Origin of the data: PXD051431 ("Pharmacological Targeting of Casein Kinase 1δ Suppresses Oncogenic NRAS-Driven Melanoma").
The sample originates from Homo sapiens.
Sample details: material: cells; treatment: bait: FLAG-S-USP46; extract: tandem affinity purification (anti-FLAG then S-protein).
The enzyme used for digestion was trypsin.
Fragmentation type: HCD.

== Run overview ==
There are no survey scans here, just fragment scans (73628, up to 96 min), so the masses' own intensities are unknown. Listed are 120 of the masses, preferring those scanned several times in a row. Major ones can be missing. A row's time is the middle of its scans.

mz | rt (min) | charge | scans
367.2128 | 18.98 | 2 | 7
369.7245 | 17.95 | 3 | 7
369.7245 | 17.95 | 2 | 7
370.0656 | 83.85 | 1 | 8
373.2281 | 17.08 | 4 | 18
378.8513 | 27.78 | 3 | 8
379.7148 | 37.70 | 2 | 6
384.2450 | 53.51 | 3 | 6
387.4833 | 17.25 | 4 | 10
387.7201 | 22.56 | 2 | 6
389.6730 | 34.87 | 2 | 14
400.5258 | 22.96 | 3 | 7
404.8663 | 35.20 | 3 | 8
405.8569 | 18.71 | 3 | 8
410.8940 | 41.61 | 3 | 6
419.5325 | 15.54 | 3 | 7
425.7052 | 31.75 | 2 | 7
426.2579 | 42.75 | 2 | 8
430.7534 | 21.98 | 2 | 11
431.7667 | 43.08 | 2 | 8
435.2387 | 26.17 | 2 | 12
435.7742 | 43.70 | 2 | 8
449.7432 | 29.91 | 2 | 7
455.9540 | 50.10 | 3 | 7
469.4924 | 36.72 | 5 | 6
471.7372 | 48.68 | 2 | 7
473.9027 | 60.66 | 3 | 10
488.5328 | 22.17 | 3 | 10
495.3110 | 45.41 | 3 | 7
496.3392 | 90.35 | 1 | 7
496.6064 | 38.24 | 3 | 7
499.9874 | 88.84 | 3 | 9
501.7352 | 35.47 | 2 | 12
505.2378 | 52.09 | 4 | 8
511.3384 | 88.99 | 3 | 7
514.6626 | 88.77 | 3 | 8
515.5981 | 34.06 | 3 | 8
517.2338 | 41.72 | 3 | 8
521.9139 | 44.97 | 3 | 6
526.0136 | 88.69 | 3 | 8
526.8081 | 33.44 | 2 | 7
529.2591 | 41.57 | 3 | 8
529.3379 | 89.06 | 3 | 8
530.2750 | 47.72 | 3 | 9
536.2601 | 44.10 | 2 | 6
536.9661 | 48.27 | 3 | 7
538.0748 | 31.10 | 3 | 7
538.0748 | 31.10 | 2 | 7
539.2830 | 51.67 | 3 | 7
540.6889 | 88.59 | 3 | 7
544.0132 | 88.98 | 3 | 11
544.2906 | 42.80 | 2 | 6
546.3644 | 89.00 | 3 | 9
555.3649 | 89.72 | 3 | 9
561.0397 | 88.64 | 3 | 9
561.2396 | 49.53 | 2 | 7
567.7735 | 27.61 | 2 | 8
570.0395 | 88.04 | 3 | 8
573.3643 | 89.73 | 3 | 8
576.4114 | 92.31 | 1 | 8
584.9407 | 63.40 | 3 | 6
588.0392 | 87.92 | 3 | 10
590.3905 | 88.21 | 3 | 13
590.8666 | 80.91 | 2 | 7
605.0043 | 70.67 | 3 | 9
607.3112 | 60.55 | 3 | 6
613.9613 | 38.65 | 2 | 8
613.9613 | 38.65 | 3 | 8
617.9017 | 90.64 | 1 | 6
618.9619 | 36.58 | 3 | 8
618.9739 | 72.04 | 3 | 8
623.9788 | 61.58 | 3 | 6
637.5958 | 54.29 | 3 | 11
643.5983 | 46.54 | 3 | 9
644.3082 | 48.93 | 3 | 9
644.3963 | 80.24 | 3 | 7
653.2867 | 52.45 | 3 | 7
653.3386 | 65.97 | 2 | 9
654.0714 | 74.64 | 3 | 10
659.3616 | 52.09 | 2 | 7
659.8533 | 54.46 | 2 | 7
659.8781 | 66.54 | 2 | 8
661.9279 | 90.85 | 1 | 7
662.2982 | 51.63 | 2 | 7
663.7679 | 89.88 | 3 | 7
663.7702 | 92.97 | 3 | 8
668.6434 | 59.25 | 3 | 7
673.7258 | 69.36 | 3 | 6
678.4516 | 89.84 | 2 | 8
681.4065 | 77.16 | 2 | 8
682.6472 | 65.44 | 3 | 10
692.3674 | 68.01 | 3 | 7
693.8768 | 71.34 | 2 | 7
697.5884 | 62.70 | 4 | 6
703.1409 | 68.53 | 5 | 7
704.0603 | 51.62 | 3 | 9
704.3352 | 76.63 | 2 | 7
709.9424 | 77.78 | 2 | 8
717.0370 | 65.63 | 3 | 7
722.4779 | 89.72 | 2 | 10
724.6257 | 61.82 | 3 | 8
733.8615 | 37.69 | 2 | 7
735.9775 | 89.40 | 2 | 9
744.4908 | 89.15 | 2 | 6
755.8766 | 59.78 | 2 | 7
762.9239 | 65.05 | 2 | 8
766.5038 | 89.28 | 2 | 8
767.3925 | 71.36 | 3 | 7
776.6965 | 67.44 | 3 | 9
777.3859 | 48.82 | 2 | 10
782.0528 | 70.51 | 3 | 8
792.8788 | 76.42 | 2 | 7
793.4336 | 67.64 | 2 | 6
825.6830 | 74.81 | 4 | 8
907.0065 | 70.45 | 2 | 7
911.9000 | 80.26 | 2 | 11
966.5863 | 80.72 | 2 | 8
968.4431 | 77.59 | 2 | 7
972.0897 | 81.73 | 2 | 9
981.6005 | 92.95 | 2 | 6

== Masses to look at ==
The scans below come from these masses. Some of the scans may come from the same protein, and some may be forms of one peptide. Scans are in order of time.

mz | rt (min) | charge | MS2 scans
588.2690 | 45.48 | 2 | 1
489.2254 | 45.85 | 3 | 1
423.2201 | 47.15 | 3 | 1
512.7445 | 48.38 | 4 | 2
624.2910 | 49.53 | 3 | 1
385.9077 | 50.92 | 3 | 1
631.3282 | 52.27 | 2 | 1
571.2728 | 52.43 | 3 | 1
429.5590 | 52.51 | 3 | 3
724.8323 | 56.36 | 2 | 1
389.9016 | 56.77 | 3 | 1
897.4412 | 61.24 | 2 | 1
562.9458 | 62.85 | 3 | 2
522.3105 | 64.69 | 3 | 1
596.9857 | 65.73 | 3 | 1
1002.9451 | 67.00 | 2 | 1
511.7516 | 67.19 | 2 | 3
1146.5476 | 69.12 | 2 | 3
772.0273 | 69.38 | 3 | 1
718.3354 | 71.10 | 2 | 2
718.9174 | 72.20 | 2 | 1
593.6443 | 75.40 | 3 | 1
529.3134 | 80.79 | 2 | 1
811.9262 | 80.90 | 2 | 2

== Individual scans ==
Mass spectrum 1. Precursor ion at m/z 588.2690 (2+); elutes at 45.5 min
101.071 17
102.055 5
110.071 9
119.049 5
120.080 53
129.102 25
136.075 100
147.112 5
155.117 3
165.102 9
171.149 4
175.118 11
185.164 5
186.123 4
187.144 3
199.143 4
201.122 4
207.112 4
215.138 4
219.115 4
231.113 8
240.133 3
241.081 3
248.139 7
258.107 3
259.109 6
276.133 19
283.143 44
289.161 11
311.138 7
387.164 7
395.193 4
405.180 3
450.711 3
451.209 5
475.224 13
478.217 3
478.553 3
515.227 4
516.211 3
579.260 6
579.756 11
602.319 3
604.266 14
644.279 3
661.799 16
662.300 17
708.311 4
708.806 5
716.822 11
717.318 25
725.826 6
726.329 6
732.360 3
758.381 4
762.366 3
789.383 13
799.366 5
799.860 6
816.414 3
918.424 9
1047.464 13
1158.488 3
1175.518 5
Potential peptides:
#1 QEEGKEGENR - 0.99
Protein: Actin-related protein 2/3 complex subunit 2 (ARPC2, O15144)
Peak labels:
- y1, 175.118
- y2, 289.161
- y4, 475.224
- y5, 604.266
- y6, 732.360
- y7, 789.383
- y7++, 395.193
- y8, 918.424
- y9, 1047.464
- b2, 258.107
- y8-H2O++, 450.711
- y9-H2O++, 515.227
- b2-NH3, 241.081
- a1, 101.071
- precursor-H2O++, 579.260
- precursor-NH3++, 579.756
- precursor, 1175.518
- E immonium, 102.055

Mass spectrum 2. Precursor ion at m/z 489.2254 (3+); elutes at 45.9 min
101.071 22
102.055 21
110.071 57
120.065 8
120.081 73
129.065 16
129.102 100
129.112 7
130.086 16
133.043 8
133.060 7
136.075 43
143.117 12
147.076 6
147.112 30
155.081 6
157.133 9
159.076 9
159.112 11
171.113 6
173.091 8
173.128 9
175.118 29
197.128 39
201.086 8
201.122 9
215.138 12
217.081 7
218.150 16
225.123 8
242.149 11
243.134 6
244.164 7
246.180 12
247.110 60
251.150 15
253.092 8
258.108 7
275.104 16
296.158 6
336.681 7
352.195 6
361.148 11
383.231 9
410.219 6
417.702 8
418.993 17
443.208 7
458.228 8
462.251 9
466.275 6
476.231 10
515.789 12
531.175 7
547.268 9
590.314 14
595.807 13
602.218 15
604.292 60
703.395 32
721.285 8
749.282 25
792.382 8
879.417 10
Potential peptides:
#1 YDHDAFLGAEEAK - 0.99
Protein: Calumenin (CALU, O43852)
Peak labels:
- y1, 147.112
- y2, 218.150
- y4, 476.231
- y5, 547.268
- y6, 604.292
- b4, 531.175
- b5, 602.218
- b6, 749.282
- y1-H2O, 129.102
- y1-NH3, 130.086
- y2-NH3, 201.122
- y4-H2O, 458.228
- a6, 721.285
- internal LGA, 242.149
- internal GAE, 258.108
- E immonium, 102.055
- H immonium, 110.071
- F immonium, 120.081
- Y immonium, 136.075

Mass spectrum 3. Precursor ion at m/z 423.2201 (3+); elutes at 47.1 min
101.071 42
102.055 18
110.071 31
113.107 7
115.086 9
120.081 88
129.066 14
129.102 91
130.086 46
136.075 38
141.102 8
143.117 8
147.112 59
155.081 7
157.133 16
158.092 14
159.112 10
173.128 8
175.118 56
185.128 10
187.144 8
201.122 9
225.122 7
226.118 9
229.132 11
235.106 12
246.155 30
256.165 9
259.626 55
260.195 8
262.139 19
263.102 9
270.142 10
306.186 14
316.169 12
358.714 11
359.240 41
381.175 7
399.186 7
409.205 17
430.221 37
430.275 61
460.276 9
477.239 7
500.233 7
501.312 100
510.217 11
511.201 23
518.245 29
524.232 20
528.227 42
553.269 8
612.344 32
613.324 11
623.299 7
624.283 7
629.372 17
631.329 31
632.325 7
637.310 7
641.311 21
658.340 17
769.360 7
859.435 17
Potential peptides: no peptide assigned

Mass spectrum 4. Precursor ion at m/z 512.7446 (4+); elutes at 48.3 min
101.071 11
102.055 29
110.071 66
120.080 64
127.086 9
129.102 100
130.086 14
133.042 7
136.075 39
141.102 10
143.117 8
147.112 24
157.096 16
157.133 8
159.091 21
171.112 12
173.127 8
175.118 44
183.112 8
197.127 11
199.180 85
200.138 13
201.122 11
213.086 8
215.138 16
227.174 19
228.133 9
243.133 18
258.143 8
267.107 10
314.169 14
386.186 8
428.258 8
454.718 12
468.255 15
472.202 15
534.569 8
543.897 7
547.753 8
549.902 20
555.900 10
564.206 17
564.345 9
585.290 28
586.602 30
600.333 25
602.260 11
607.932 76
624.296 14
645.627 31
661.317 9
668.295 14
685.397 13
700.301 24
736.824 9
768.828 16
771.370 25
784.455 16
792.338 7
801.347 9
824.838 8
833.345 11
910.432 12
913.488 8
Potential peptides:
#1 LLGVEHSQM[+15.9949]EHWLC[+57.0215]HR - 0.99
Protein: Unconventional myosin-Vb (MYO5B, Q9ULV0)
Peak labels:
- y1, 175.118
- y3, 472.202
- y4, 585.290
- y5, 771.370
- y5++, 386.186
- y6++, 454.718
- y10++, 700.301
- y11++, 768.828
- y12++, 833.345
- y12+++, 555.900
- y14+++, 607.932
- y15+++, 645.627
- b2, 227.174
- y12-CH4SO++, 801.347
- y12-NH3++, 824.838
- a2, 199.180
- Q immonium, 101.071
- E immonium, 102.055
- H immonium, 110.071
- C(cam) immonium, 133.042
- W immonium, 159.091

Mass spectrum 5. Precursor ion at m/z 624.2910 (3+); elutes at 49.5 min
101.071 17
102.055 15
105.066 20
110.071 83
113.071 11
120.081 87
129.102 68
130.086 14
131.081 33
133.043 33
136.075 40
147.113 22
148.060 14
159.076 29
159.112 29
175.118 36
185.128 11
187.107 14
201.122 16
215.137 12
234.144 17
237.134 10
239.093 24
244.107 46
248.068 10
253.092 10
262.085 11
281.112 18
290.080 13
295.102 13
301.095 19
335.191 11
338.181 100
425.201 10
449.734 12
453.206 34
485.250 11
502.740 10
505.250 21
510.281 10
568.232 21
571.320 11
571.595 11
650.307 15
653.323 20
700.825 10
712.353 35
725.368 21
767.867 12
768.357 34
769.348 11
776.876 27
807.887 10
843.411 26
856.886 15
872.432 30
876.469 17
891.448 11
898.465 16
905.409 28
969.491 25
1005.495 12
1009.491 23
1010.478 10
Potential peptides:
#1 ASC[+57.0215]ESDVLHFTSTTTSK - 0.99
Protein: Insulin-like growth factor 1 receptor (IGF1R, P08069)
Peak labels:
- y1, 147.113
- y2, 234.144
- y3, 335.191
- y7, 725.368
- y8, 872.432
- y9, 1009.491
- y9++, 505.250
- y13++, 712.353
- y14++, 776.876
- y15++, 856.886
- y15+++, 571.595
- b2, 159.076
- y1-H2O, 129.102
- y1-NH3, 130.086
- y14-H2O++, 767.867
- y14-NH3++, 768.357
- b3-H2O, 301.095
- a2, 131.081
- E immonium, 102.055
- H immonium, 110.071
- F immonium, 120.081
- C(cam) immonium, 133.043

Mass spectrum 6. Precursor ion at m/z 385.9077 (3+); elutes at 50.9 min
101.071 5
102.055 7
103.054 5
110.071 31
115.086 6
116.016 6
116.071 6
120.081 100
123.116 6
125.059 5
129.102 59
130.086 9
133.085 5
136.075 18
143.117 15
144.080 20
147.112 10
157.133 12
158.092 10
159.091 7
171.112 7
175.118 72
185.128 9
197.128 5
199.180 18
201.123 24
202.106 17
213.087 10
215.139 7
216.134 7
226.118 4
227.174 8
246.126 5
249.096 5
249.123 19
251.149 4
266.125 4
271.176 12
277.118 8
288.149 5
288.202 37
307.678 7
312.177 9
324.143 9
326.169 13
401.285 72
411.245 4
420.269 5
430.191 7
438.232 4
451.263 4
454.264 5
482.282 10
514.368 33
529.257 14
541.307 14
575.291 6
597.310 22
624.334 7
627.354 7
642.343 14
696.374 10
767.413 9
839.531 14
Potential peptides:
#1 TSKPDILILR - 0.99
Protein: Glypican-4 (GPC4, O75487)
Peak labels:
- y1, 175.118
- y2, 288.202
- y3, 401.285
- y4, 514.368
- y7, 839.531
- y7++, 420.269
- b5, 529.257
- b6, 642.343
- y1-NH3, 158.092
- y2-NH3, 271.176
- b6-H2O, 624.334
- internal PDI, 326.169
- internal KPDI, 454.264

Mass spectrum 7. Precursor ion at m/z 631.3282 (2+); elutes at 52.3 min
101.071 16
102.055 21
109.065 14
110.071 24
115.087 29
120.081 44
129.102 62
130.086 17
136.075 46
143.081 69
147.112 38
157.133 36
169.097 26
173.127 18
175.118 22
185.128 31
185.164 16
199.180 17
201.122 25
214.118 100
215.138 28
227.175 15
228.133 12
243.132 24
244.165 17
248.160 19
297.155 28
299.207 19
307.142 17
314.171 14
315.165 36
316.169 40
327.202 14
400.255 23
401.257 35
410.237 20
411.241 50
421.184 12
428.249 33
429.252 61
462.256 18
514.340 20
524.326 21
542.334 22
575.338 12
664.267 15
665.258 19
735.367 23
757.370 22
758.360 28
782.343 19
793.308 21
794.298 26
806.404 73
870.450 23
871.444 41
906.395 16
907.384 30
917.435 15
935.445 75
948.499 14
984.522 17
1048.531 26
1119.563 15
Potential peptides:
#1 AAALEAC[+57.0215]LDVTK - 0.99
Protein: Nuclear speckle splicing regulatory protein 1 (NSRP1, Q9H0G5)
Peak labels:
- y1, 147.112
- y2, 248.160
- y4, 462.256
- y5, 575.338
- y6, 735.367
- y7, 806.404
- y8, 935.445
- y9, 1048.531
- y10, 1119.563
- b2, 143.081
- b3, 214.118
- b4, 327.202
- y1-H2O, 129.102
- y1-NH3, 130.086
- y8-H2O, 917.435
- a2, 115.087
- a4, 299.207
- internal ALE, 314.171
- E immonium, 102.055

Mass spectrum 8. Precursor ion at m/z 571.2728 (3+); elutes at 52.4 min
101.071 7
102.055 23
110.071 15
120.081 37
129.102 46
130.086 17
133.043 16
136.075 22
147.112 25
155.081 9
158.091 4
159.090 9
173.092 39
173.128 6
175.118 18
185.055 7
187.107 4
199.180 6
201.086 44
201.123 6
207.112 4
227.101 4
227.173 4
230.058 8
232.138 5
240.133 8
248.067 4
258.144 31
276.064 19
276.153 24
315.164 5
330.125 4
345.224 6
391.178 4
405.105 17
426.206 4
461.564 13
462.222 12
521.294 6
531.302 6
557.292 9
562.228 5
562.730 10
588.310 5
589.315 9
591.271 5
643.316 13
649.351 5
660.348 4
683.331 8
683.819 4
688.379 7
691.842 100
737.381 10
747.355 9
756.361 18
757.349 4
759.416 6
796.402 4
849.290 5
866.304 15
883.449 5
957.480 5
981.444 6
Potential peptides:
#1 AEEPGDRPAEEWLGR - 0.99
Protein: Vesicle transport protein SFT2C (SFT2D3, Q587I9)
Peak labels:
- y1, 175.118
- y2, 232.138
- y3, 345.224
- y4, 531.302
- y5, 660.348
- y8, 957.480
- y9++, 557.292
- y11++, 643.316
- y12++, 691.842
- y12+++, 461.564
- y13++, 756.361
- b2, 201.086
- b3, 330.125
- b9++, 462.222
- y1-NH3, 158.091
- y12-NH3++, 683.331
- y13-H2O++, 747.355
- a2, 173.092
- internal PGDR, 426.206
- E immonium, 102.055
- W immonium, 159.090
Probably co-isolated: SRPFTVAASFQSTSVK [z=3] - y1 147.112, y5 521.294, y6 649.351, b6 688.379, b7 759.416, y8 883.449

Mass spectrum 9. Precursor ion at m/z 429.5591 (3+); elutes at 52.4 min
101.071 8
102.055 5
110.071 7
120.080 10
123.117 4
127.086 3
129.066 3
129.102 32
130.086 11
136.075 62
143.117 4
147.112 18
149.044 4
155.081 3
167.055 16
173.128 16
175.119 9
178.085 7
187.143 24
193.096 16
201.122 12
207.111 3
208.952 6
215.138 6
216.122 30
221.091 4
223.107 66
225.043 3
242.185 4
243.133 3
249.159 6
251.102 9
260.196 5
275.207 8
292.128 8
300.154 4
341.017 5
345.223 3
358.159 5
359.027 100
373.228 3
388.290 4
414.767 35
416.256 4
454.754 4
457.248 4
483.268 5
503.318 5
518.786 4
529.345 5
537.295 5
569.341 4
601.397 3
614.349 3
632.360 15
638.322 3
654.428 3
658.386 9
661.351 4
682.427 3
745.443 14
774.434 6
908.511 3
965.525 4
Potential peptides:
#1 SYAGYIEDLKK - 0.99
Protein: Sodium/potassium-transporting ATPase subunit beta-3 (ATP1B3, P54709)
Peak labels:
- y1, 147.112
- y2, 275.207
- y3, 388.290
- y4, 503.318
- y5, 632.360
- y6, 745.443
- y6++, 373.228
- y7, 908.511
- y7++, 454.754
- y8, 965.525
- y8++, 483.268
- y9++, 518.786
- b2, 251.102
- y1-H2O, 129.102
- y1-NH3, 130.086
- y5-H2O, 614.349
- a2, 223.107
- internal YAG, 292.128
- internal IED, 358.159
- E immonium, 102.055
- Y immonium, 136.075

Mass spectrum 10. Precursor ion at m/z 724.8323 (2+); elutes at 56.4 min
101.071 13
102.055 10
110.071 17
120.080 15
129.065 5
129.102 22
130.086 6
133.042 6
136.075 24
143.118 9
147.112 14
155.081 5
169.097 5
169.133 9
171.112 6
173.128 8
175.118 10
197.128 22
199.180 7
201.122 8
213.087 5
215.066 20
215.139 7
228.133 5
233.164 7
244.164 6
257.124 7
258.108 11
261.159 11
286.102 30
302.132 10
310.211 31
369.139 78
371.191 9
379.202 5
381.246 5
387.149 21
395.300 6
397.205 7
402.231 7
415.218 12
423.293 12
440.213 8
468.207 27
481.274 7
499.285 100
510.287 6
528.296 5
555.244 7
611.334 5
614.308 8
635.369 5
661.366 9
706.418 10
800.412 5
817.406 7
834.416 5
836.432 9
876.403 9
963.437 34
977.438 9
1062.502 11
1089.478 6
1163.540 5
Potential peptides:
#1 [+27.9949]-GEATVSFDDPPSAK - 0.90
Protein: TATA-binding protein-associated factor 2N (TAF15, Q92804) (or a close relative)
Peak labels:
- y1, 147.112
- y4, 402.231
- y5, 499.285
- y6, 614.308
- y8, 876.403
- y9, 963.437
- y10, 1062.502
- y11, 1163.540
- b2, 215.066
- b3, 286.102
- b4, 387.149
- y1-H2O, 129.102
- y1-NH3, 130.086
- y2-NH3, 201.122
- y5-H2O, 481.274
- b4-H2O, 369.139
- b5-H2O, 468.207
- b6-H2O, 555.244
- a3, 258.108
- internal DP, 213.087
- internal EAT, 302.132
- E immonium, 102.055
- F immonium, 120.080

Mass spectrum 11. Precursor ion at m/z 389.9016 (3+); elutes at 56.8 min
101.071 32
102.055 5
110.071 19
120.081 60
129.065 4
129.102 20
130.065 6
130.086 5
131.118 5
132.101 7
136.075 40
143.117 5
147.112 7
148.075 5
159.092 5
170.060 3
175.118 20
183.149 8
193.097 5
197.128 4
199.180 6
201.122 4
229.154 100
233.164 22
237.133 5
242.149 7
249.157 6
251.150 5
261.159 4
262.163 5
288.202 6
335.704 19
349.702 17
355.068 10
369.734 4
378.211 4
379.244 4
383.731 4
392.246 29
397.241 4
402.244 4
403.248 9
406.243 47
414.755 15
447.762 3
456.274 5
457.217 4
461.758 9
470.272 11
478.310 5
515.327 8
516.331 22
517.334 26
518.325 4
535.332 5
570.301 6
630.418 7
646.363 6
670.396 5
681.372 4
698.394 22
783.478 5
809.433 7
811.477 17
Potential peptides:
#1 KLHVGYLQPL - 0.99
Protein: Sodium/potassium-transporting ATPase subunit beta-3 (ATP1B3, P54709)
Peak labels:
- y1, 132.101
- y2, 229.154
- b3, 379.244
- b4, 478.310
- b5, 535.332
- b6, 698.394
- b6++, 349.702
- b7, 811.477
- b7++, 406.243
- b8++, 470.272
- b6-NH3, 681.372
- b7-H2O++, 397.241
- b8-NH3++, 461.758
- a6, 670.396
- internal HV, 237.133
- internal LQ, 242.149
- internal LH, 251.150
- internal HVGY, 457.217
- Q immonium, 101.071
- H immonium, 110.071
- Y immonium, 136.075

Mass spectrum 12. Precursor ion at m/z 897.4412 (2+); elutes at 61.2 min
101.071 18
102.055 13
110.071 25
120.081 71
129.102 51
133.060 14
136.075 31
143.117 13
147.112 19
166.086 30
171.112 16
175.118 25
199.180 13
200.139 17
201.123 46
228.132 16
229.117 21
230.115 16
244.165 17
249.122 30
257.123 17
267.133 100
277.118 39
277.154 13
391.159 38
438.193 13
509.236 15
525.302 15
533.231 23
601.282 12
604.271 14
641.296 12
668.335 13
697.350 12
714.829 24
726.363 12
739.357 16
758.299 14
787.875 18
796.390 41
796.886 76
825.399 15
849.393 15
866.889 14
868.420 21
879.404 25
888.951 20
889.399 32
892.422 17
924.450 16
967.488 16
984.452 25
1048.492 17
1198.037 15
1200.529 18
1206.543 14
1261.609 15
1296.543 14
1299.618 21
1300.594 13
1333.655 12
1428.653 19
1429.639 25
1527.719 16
Potential peptides:
#1 FENAAAGNKPEAVEVTF - 0.99
Protein: Actin-related protein 2/3 complex subunit 2 (ARPC2, O15144)
Peak labels:
- y1, 166.086
- y2, 267.133
- y12, 1261.609
- b2, 277.118
- b3, 391.159
- b5, 533.231
- b6, 604.271
- b13, 1299.618
- b14, 1428.653
- b14++, 714.829
- b15, 1527.719
- b8-NH3, 758.299
- a2, 249.122
- internal NAA, 257.123
- E immonium, 102.055
- F immonium, 120.081

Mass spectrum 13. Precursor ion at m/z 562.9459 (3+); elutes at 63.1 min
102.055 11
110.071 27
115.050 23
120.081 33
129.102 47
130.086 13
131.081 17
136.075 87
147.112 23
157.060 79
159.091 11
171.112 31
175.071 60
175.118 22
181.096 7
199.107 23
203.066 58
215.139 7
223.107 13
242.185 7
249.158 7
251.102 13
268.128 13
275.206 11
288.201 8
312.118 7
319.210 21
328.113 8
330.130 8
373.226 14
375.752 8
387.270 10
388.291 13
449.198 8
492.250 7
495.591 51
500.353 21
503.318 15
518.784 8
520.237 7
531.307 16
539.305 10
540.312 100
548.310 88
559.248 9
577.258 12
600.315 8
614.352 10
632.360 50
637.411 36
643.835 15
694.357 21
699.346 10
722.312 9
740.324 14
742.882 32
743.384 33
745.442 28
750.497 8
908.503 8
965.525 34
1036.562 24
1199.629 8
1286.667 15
Against scan 9, the neutral mass is about 400.16 Da heavier. Recurring here: that scan's y3, y4, y5, y6, y6++, y7, y8 and y9++.
Potential peptides:
#1 SDPTSYAGYIEDLKK - 0.99
Protein: Sodium/potassium-transporting ATPase subunit beta-3 (ATP1B3, P54709)
Peak labels:
- y1, 147.112
- y2, 275.206
- y3, 388.291
- y4, 503.318
- y5, 632.360
- y6, 745.442
- y6++, 373.226
- y7, 908.503
- y8, 965.525
- y9, 1036.562
- y9++, 518.784
- y10, 1199.629
- y10++, 600.315
- y11, 1286.667
- y11++, 643.835
- y12++, 694.357
- y13++, 742.882
- y13+++, 495.591
- b2, 203.066
- y1-H2O, 129.102
- y1-NH3, 130.086
- y5-H2O, 614.352
- a2, 175.071
- internal PTSY, 449.198
- internal PTSYA, 520.237
- internal PTSYAG, 577.258
- E immonium, 102.055
- Y immonium, 136.075
- y13++ isotope, 743.384

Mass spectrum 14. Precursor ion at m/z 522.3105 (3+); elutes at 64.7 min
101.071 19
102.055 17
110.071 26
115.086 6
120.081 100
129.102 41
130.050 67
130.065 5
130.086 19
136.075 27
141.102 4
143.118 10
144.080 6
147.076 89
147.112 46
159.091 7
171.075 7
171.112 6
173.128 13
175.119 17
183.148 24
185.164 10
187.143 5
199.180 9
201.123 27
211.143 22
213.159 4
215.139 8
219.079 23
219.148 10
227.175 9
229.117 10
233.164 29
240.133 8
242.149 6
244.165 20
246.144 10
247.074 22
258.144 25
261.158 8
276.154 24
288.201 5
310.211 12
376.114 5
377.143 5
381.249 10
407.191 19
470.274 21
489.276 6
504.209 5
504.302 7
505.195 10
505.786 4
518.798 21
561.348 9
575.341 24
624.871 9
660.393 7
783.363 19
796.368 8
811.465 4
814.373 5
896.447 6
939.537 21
Potential peptides:
#1 KLHVGYLQPLVAVQ - 0.90
Protein: Sodium/potassium-transporting ATPase subunit beta-3 (ATP1B3, P54709)
Peak labels:
- y1, 147.076
- y2, 246.144
- b8, 939.537
- b8++, 470.274
- b9++, 518.798
- b10++, 575.341
- b11++, 624.871
- b12++, 660.393
- y1-NH3, 130.050
- y2-NH3, 229.117
- internal PLV, 310.211
- internal PLVA, 381.249
- Q immonium, 101.071
- H immonium, 110.071
- Y immonium, 136.075

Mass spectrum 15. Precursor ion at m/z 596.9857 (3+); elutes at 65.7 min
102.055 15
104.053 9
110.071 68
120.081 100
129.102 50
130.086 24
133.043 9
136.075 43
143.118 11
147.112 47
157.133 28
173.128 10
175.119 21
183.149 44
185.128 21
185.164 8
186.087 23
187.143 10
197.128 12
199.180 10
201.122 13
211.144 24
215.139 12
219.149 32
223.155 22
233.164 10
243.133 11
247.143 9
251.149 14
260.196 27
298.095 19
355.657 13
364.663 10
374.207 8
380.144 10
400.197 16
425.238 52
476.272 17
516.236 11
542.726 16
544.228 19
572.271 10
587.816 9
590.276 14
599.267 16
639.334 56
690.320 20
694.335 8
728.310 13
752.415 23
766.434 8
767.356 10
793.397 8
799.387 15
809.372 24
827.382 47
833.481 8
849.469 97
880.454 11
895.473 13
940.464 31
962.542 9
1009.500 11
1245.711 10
Potential peptides:
#1 FVC[+57.0215]HPSVLPIYSELK - 0.99
Protein: Sodium-coupled neutral amino acid symporter 1 (SLC38A1, Q9H2H9)
Peak labels:
- y1, 147.112
- y2, 260.196
- y4, 476.272
- y5, 639.334
- y6, 752.415
- y7, 849.469
- y7++, 425.238
- y8, 962.542
- y11, 1245.711
- b2, 247.143
- b4, 544.228
- b6, 728.310
- b6++, 364.663
- b7, 827.382
- b8, 940.464
- y1-H2O, 129.102
- y1-NH3, 130.086
- b6-H2O++, 355.657
- b7-H2O, 809.372
- a2, 219.149
- a4, 516.236
- a7, 799.387
- internal LP-CO, 183.149
- internal LP, 211.144
- internal EL-CO, 215.139
- internal EL, 243.133
- internal C[+57.0215]H, 298.095
- internal PIY, 374.207
- internal YSE, 380.144
- internal PIYSE, 590.276
- E immonium, 102.055
- H immonium, 110.071
- F immonium, 120.081
- C(cam) immonium, 133.043
- Y immonium, 136.075

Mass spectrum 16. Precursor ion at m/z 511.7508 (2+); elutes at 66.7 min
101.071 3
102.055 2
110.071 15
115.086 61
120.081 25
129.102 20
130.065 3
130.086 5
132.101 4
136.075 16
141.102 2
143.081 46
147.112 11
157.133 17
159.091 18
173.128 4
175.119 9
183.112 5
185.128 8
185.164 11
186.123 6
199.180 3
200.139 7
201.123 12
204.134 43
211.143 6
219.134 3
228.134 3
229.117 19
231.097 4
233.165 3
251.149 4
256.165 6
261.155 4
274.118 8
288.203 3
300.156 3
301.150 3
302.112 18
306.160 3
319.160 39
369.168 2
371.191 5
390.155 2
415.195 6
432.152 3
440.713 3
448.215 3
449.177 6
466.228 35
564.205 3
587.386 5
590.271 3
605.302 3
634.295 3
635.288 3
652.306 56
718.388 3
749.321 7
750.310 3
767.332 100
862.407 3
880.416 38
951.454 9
Potential peptides:
#1 AAIDWFDGK - 0.99
Protein: TATA-binding protein-associated factor 2N (TAF15, Q92804) (or a close relative)
Peak labels:
- y1, 147.112
- y2, 204.134
- y3, 319.160
- y4, 466.228
- y5, 652.306
- y6, 767.332
- y7, 880.416
- y7++, 440.713
- y8, 951.454
- b2, 143.081
- b3, 256.165
- b4, 371.191
- y1-H2O, 129.102
- y1-NH3, 130.086
- y2-H2O, 186.123
- y3-H2O, 301.150
- y4-H2O, 448.215
- y5-H2O, 634.295
- y6-H2O, 749.321
- y6-NH3, 750.310
- y7-H2O, 862.407
- a2, 115.086
- internal AI-CO, 157.133
- internal AI, 185.128
- internal ID-CO, 201.123
- internal ID, 229.117
- internal DW-CO, 274.118
- internal AID, 300.156
- internal DW, 302.112
- internal IDW, 415.195
- internal DWF, 449.177
- internal DWFD, 564.205
- F immonium, 120.081
- W immonium, 159.091

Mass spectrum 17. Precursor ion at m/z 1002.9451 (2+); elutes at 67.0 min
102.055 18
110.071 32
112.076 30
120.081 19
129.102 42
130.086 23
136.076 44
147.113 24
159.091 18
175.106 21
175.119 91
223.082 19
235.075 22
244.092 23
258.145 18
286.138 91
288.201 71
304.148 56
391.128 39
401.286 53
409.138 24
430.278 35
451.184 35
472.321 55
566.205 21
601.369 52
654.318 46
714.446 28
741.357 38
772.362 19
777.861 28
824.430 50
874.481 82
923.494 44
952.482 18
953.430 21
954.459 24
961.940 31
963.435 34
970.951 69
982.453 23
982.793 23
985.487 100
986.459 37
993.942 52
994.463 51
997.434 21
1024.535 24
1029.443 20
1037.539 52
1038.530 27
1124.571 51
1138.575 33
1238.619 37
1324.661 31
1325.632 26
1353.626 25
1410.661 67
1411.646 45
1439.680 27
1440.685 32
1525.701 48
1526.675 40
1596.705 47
Potential peptides:
#1 SSSM[+15.9949]ADGDNSYC[+57.0215]LEAIIR - 0.90
Protein: Unconventional myosin-Vb (MYO5B, Q9ULV0)
Peak labels:
- y1, 175.119
- y2, 288.201
- y3, 401.286
- y4, 472.321
- y5, 601.369
- y6, 714.446
- y7, 874.481
- y8, 1037.539
- y9, 1124.571
- y10, 1238.619
- y11, 1353.626
- y12, 1410.661
- y13, 1525.701
- y14, 1596.705
- b4, 409.138
- b3-H2O, 244.092
- b4-H2O, 391.128
- precursor-H2O++, 993.942
- E immonium, 102.055
- Y immonium, 136.076

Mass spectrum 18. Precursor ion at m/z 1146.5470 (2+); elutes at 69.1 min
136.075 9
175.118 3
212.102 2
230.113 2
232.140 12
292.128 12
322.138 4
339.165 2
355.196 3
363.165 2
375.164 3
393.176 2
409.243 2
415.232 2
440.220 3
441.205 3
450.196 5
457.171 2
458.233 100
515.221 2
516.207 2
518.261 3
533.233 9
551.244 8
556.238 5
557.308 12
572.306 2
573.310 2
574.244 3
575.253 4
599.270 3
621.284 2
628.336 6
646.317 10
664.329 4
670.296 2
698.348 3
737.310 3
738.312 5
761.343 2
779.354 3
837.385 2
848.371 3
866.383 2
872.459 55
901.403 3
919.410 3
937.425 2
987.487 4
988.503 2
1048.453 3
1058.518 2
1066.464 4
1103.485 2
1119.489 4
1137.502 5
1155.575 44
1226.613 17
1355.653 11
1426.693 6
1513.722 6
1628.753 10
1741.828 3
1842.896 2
Potential peptides:
#1 SAYQTIDSAEAPADPFAVPEGR - 0.99
Protein: Type-1 angiotensin II receptor-associated protein (AGTRAP, Q6RW13)
Peak labels:
- y1, 175.118
- y2, 232.140
- y4, 458.233
- y5, 557.308
- y6, 628.336
- y8, 872.459
- y9, 987.487
- y10, 1058.518
- y11, 1155.575
- y12, 1226.613
- y13, 1355.653
- y14, 1426.693
- y15, 1513.722
- y16, 1628.753
- y17, 1741.828
- y18, 1842.896
- b3, 322.138
- b4, 450.196
- b5, 551.244
- b6, 664.329
- b7, 779.354
- b8, 866.383
- b9, 937.425
- b10, 1066.464
- b11, 1137.502
- y4-H2O, 440.220
- y4-NH3, 441.205
- b5-H2O, 533.233
- b6-H2O, 646.317
- b7-H2O, 761.343
- b8-H2O, 848.371
- b9-H2O, 919.410
- b10-H2O, 1048.453
- b11-H2O, 1119.489
- internal QT-H2O, 212.102
- internal QT, 230.113
- internal YQ, 292.128
- internal AYQ, 363.165
- internal YQT-H2O, 375.164
- internal YQT, 393.176
- internal PFAV, 415.232
- Y immonium, 136.075

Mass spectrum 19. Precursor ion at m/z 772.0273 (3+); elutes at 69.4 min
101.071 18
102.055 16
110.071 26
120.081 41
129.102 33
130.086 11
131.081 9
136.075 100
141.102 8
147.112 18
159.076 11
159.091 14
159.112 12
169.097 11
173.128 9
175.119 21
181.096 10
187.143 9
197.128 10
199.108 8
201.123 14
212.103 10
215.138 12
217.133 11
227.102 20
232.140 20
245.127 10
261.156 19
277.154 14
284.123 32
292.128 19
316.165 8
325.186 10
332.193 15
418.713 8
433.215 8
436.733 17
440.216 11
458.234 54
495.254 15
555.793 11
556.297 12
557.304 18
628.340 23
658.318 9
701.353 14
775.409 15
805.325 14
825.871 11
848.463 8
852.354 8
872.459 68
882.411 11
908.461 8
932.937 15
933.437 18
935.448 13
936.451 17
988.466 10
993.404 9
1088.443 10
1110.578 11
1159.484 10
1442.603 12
Relative to scan 18, this peptide measures about 21.98 Da heavier. Recurring here: scan 18's y1, y2, y4, y5, y6 and y8. Shifted by that mass: that scan's b10 to 1088.443, b11 to 1159.484.
Potential peptides:
#1 SAYQTIDSAEAPADPFAVPEGR + a sodium ion in place of a proton (+21.982 Da) (site open) - 0.90
Protein: Type-1 angiotensin II receptor-associated protein (AGTRAP, Q6RW13)
Peak labels:
- y1, 175.119
- y2, 232.140
- y3++, 181.096
- y4, 458.234
- y5, 557.304
- y6, 628.340
- y7, 775.409
- y8, 872.459
- y8++, 436.733
- y16++, 825.871
- y17++, 882.411
- y18++, 932.937
- b2, 159.076
- b10, 1088.443
- b11, 1159.484
- b14, 1442.603
- a2, 131.081
- internal AP-CO, 141.102
- internal AP, 169.097
- internal TI-CO, 187.143
- internal VP, 197.128
- internal PE-CO, 199.108
- internal TI, 215.138
- internal PF-CO, 217.133
- internal PE, 227.102
- internal PF, 245.127
- internal PAD, 284.123
- internal YQ, 292.128
- internal PFA, 316.165
- Q immonium, 101.071
- E immonium, 102.055
- F immonium, 120.081
- Y immonium, 136.075
- y18++ isotope, 933.437

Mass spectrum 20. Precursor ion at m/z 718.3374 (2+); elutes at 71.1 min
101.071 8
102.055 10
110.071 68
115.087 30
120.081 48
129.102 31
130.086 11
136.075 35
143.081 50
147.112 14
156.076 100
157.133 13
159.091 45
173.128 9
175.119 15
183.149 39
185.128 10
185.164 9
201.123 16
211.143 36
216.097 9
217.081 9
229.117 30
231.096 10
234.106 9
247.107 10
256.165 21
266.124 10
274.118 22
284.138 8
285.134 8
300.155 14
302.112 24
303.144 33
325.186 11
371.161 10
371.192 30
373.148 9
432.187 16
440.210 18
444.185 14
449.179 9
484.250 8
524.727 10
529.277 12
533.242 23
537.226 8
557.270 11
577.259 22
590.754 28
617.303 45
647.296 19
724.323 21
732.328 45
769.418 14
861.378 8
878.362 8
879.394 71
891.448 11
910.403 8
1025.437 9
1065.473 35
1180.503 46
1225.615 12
Compared with scan 16, this peptide measures about 413.17 Da heavier. Shared peaks include that scan's b2, b3 and b4. Moved by the same mass: scan 16's y2 to 617.303 (y5 here), y3 to 732.328 (y6 here), y4 to 879.394 (y7 here), y5 to 1065.473 (y8 here), y6 to 1180.503 (y9 here).
Potential peptides:
#1 AAIDWFDGKEFH - 0.99
Protein: TATA-binding protein-associated factor 2N (TAF15, Q92804)
Peak labels:
- y1, 156.076
- y2, 303.144
- y3, 432.187
- y5, 617.303
- y6, 732.328
- y7, 879.394
- y8, 1065.473
- y8++, 533.242
- y9, 1180.503
- y9++, 590.754
- y10++, 647.296
- b2, 143.081
- b3, 256.165
- b4, 371.192
- b5, 557.270
- y2-H2O, 285.134
- y7-H2O, 861.378
- y8-NH3++, 524.727
- a2, 115.087
- a5, 529.277
- internal AI-CO, 157.133
- internal AI, 185.128
- internal ID-CO, 201.123
- internal ID, 229.117
- internal DW-CO, 274.118
- internal AID, 300.155
- internal DW, 302.112
- internal DWF, 449.179
- E immonium, 102.055
- H immonium, 110.071
- F immonium, 120.081
- W immonium, 159.091

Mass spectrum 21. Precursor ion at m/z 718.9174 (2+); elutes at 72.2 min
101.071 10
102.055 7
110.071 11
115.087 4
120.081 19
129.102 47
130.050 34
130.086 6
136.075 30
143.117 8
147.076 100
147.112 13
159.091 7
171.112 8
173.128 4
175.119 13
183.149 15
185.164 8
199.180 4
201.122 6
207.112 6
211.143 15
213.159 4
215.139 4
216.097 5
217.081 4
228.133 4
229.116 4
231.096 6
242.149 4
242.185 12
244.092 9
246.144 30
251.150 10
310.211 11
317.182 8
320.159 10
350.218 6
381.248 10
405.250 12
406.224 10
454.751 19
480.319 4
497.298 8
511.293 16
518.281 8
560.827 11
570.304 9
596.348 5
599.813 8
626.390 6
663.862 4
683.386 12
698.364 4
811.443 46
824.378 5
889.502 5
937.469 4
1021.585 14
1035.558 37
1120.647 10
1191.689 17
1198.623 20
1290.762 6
Relative to scan 14, this peptide measures about 128.09 Da lighter. The peaks in common include that scan's y1 and y2. Shifted by that mass, divided by the ion's charge: scan 14's b8 to 811.443 (b7 here), b8++ to 406.224 (b7++ here), b9++ to 454.751 (b8++ here), b10++ to 511.293 (b9++ here), b11++ to 560.827 (b10++ here).
Potential peptides:
#1 LHVGYLQPLVAVQ - 0.99
Protein: Sodium/potassium-transporting ATPase subunit beta-3 (ATP1B3, P54709)
Peak labels:
- y1, 147.076
- y2, 246.144
- y3, 317.182
- y6, 626.390
- b2, 251.150
- b3, 350.218
- b5, 570.304
- b6, 683.386
- b7, 811.443
- b7++, 406.224
- b8++, 454.751
- b9, 1021.585
- b9++, 511.293
- b10, 1120.647
- b10++, 560.827
- b11, 1191.689
- b11++, 596.348
- b12, 1290.762
- y1-NH3, 130.050
- y2-H2O, 228.133
- y2-NH3, 229.116
- internal VA-CO, 143.117
- internal VA, 171.112
- internal PL-CO, 183.149
- internal LV-CO, 185.164
- internal PL, 211.143
- internal LV, 213.159
- internal LQ, 242.149
- internal PLV, 310.211
- internal VGY, 320.159
- internal PLVA, 381.248
- internal PLVAV, 480.319
- Q immonium, 101.071
- H immonium, 110.071
- Y immonium, 136.075

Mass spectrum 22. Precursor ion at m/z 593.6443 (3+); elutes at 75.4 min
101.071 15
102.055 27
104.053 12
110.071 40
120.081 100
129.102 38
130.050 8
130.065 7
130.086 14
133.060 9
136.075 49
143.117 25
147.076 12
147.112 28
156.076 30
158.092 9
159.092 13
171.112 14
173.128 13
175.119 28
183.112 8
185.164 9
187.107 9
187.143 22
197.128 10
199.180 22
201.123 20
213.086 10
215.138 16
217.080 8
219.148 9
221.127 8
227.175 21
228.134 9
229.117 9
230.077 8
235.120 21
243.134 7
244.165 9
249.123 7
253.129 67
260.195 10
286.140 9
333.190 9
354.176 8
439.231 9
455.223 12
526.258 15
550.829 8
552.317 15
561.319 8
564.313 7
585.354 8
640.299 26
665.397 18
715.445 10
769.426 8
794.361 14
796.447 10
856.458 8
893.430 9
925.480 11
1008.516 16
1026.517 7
Potential peptides:
#1 TSLHLLMETLNATTPH - 0.98
Protein: Unconventional myosin-Vb (MYO5B, Q9ULV0)
Peak labels:
- y1, 156.076
- y2, 253.129
- y3, 354.176
- y4, 455.223
- y5, 526.258
- y6, 640.299
- b4, 439.231
- b5, 552.317
- b6, 665.397
- b7, 796.447
- b8, 925.480
- b9, 1026.517
- y2-H2O, 235.120
- b9-H2O, 1008.516
- E immonium, 102.055
- M immonium, 104.053
- H immonium, 110.071

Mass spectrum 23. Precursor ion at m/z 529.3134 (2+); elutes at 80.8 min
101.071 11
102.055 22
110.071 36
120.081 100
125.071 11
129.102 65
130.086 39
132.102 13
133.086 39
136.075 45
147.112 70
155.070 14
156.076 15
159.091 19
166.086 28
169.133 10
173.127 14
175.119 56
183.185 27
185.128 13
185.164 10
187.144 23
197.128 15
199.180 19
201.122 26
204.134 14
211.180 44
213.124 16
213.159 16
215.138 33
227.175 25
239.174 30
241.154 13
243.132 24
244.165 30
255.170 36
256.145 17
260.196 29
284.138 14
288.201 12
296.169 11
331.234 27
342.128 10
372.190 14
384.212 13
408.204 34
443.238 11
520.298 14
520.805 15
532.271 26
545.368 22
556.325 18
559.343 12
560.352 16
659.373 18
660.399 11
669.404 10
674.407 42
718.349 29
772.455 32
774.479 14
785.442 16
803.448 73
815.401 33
Potential peptides:
#1 [+27.9949]-IIEETLALK - 0.85
#2 something else - 0.15
Protein: Actin-related protein 2/3 complex subunit 2 (ARPC2, O15144)
Peak labels:
- y1, 147.112
- y2, 260.196
- y3, 331.234
- y5, 545.368
- y6, 674.407
- y7, 803.448
- b2, 255.170
- b3, 384.212
- y1-H2O, 129.102
- y1-NH3, 130.086
- y7-H2O, 785.442
- a2, 227.175
- E immonium, 102.055

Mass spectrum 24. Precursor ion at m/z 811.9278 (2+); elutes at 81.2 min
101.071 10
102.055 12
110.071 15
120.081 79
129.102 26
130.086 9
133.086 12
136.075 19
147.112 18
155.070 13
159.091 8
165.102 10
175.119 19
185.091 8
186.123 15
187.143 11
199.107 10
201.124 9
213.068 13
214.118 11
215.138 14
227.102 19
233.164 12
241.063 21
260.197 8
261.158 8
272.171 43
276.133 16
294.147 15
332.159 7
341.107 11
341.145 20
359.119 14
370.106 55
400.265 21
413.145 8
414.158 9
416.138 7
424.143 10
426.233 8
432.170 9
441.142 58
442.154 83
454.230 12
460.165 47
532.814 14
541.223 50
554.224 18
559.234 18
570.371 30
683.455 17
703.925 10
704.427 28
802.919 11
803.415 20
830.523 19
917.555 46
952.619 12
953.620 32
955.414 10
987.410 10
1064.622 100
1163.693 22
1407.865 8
Potential peptides:
#1 [+27.9949]-ESNTVFSFLGLKPR - 0.85
#2 something else - 0.15
Protein: SH3 domain-binding glutamic acid-rich-like protein 2 (SH3BGRL2, Q9UJC5)
Peak labels:
- y1, 175.119
- y2, 272.171
- y3, 400.265
- y5, 570.371
- y6, 683.455
- y7, 830.523
- y8, 917.555
- y9, 1064.622
- y9++, 532.814
- y10, 1163.693
- b3, 359.119
- b4, 460.165
- b5, 559.234
- b3-H2O, 341.107
- b4-H2O, 442.154
- b5-H2O, 541.223
- a4, 432.170
- precursor-H2O++, 802.919
- precursor-NH3++, 803.415
- internal TV, 201.124
- internal FL-CO, 233.164
- internal FL, 261.158
- E immonium, 102.055
- F immonium, 120.081

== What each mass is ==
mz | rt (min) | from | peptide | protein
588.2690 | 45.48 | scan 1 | QEEGKEGENR | ARPC2
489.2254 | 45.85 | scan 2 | YDHDAFLGAEEAK | CALU
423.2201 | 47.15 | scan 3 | no label | -
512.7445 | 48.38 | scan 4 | LLGVEHSQM[+15.9949]EHWLC[+57.0215]HR | MYO5B
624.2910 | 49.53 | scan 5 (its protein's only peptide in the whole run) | ASC[+57.0215]ESDVLHFTSTTTSK | IGF1R (rests on one peptide)
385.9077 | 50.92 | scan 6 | TSKPDILILR | GPC4
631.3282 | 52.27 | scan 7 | AAALEAC[+57.0215]LDVTK | NSRP1
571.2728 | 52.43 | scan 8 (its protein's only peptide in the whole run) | AEEPGDRPAEEWLGR | SFT2D3 (rests on one peptide)
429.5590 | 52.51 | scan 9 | SYAGYIEDLKK | ATP1B3
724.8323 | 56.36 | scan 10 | [+27.9949]-GEATVSFDDPPSAK | TAF15 (or a close relative)
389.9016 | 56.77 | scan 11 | KLHVGYLQPL | ATP1B3
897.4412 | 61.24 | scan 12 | FENAAAGNKPEAVEVTF | ARPC2
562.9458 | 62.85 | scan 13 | SDPTSYAGYIEDLKK | ATP1B3
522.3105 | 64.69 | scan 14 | KLHVGYLQPLVAVQ | ATP1B3
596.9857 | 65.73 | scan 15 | FVC[+57.0215]HPSVLPIYSELK | SLC38A1
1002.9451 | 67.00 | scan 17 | SSSM[+15.9949]ADGDNSYC[+57.0215]LEAIIR | MYO5B
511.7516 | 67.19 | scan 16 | AAIDWFDGK | TAF15 (or a close relative)
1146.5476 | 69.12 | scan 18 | SAYQTIDSAEAPADPFAVPEGR | AGTRAP
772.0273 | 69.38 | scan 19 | SAYQTIDSAEAPADPFAVPEGR with a sodium ion in place of a proton (+21.982 Da) (unlocalised) | AGTRAP
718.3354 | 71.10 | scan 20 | AAIDWFDGKEFH | TAF15
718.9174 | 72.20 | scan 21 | LHVGYLQPLVAVQ | ATP1B3
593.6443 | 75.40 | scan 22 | TSLHLLMETLNATTPH | MYO5B
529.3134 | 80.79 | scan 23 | [+27.9949]-IIEETLALK | ARPC2
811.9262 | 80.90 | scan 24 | [+27.9949]-ESNTVFSFLGLKPR | SH3BGRL2

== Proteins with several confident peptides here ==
- Scans 1, 12 and 23: 3 peptides of Actin-related protein 2/3 complex subunit 2 (ARPC2, O15144). These scans cover residues 10-35 and 132-141 of its 300 residues.
- Scans 4, 17 and 22: 3 peptides of Unconventional myosin-Vb (MYO5B, Q9ULV0). These scans cover residues 364-379, 638-653 and 1642-1659 of its 1848 residues.
- Scans 9, 11, 13, 14 and 21: 5 peptides of Sodium/potassium-transporting ATPase subunit beta-3 (ATP1B3, P54709). These scans cover residues 98-112 and 221-234 of its 279 residues.
- Scans 10, 16 and 20: 3 peptides of TATA-binding protein-associated factor 2N (TAF15, Q92804). These scans cover residues 284-309 of its 592 residues. 2 of the peptides could also come from a close relative.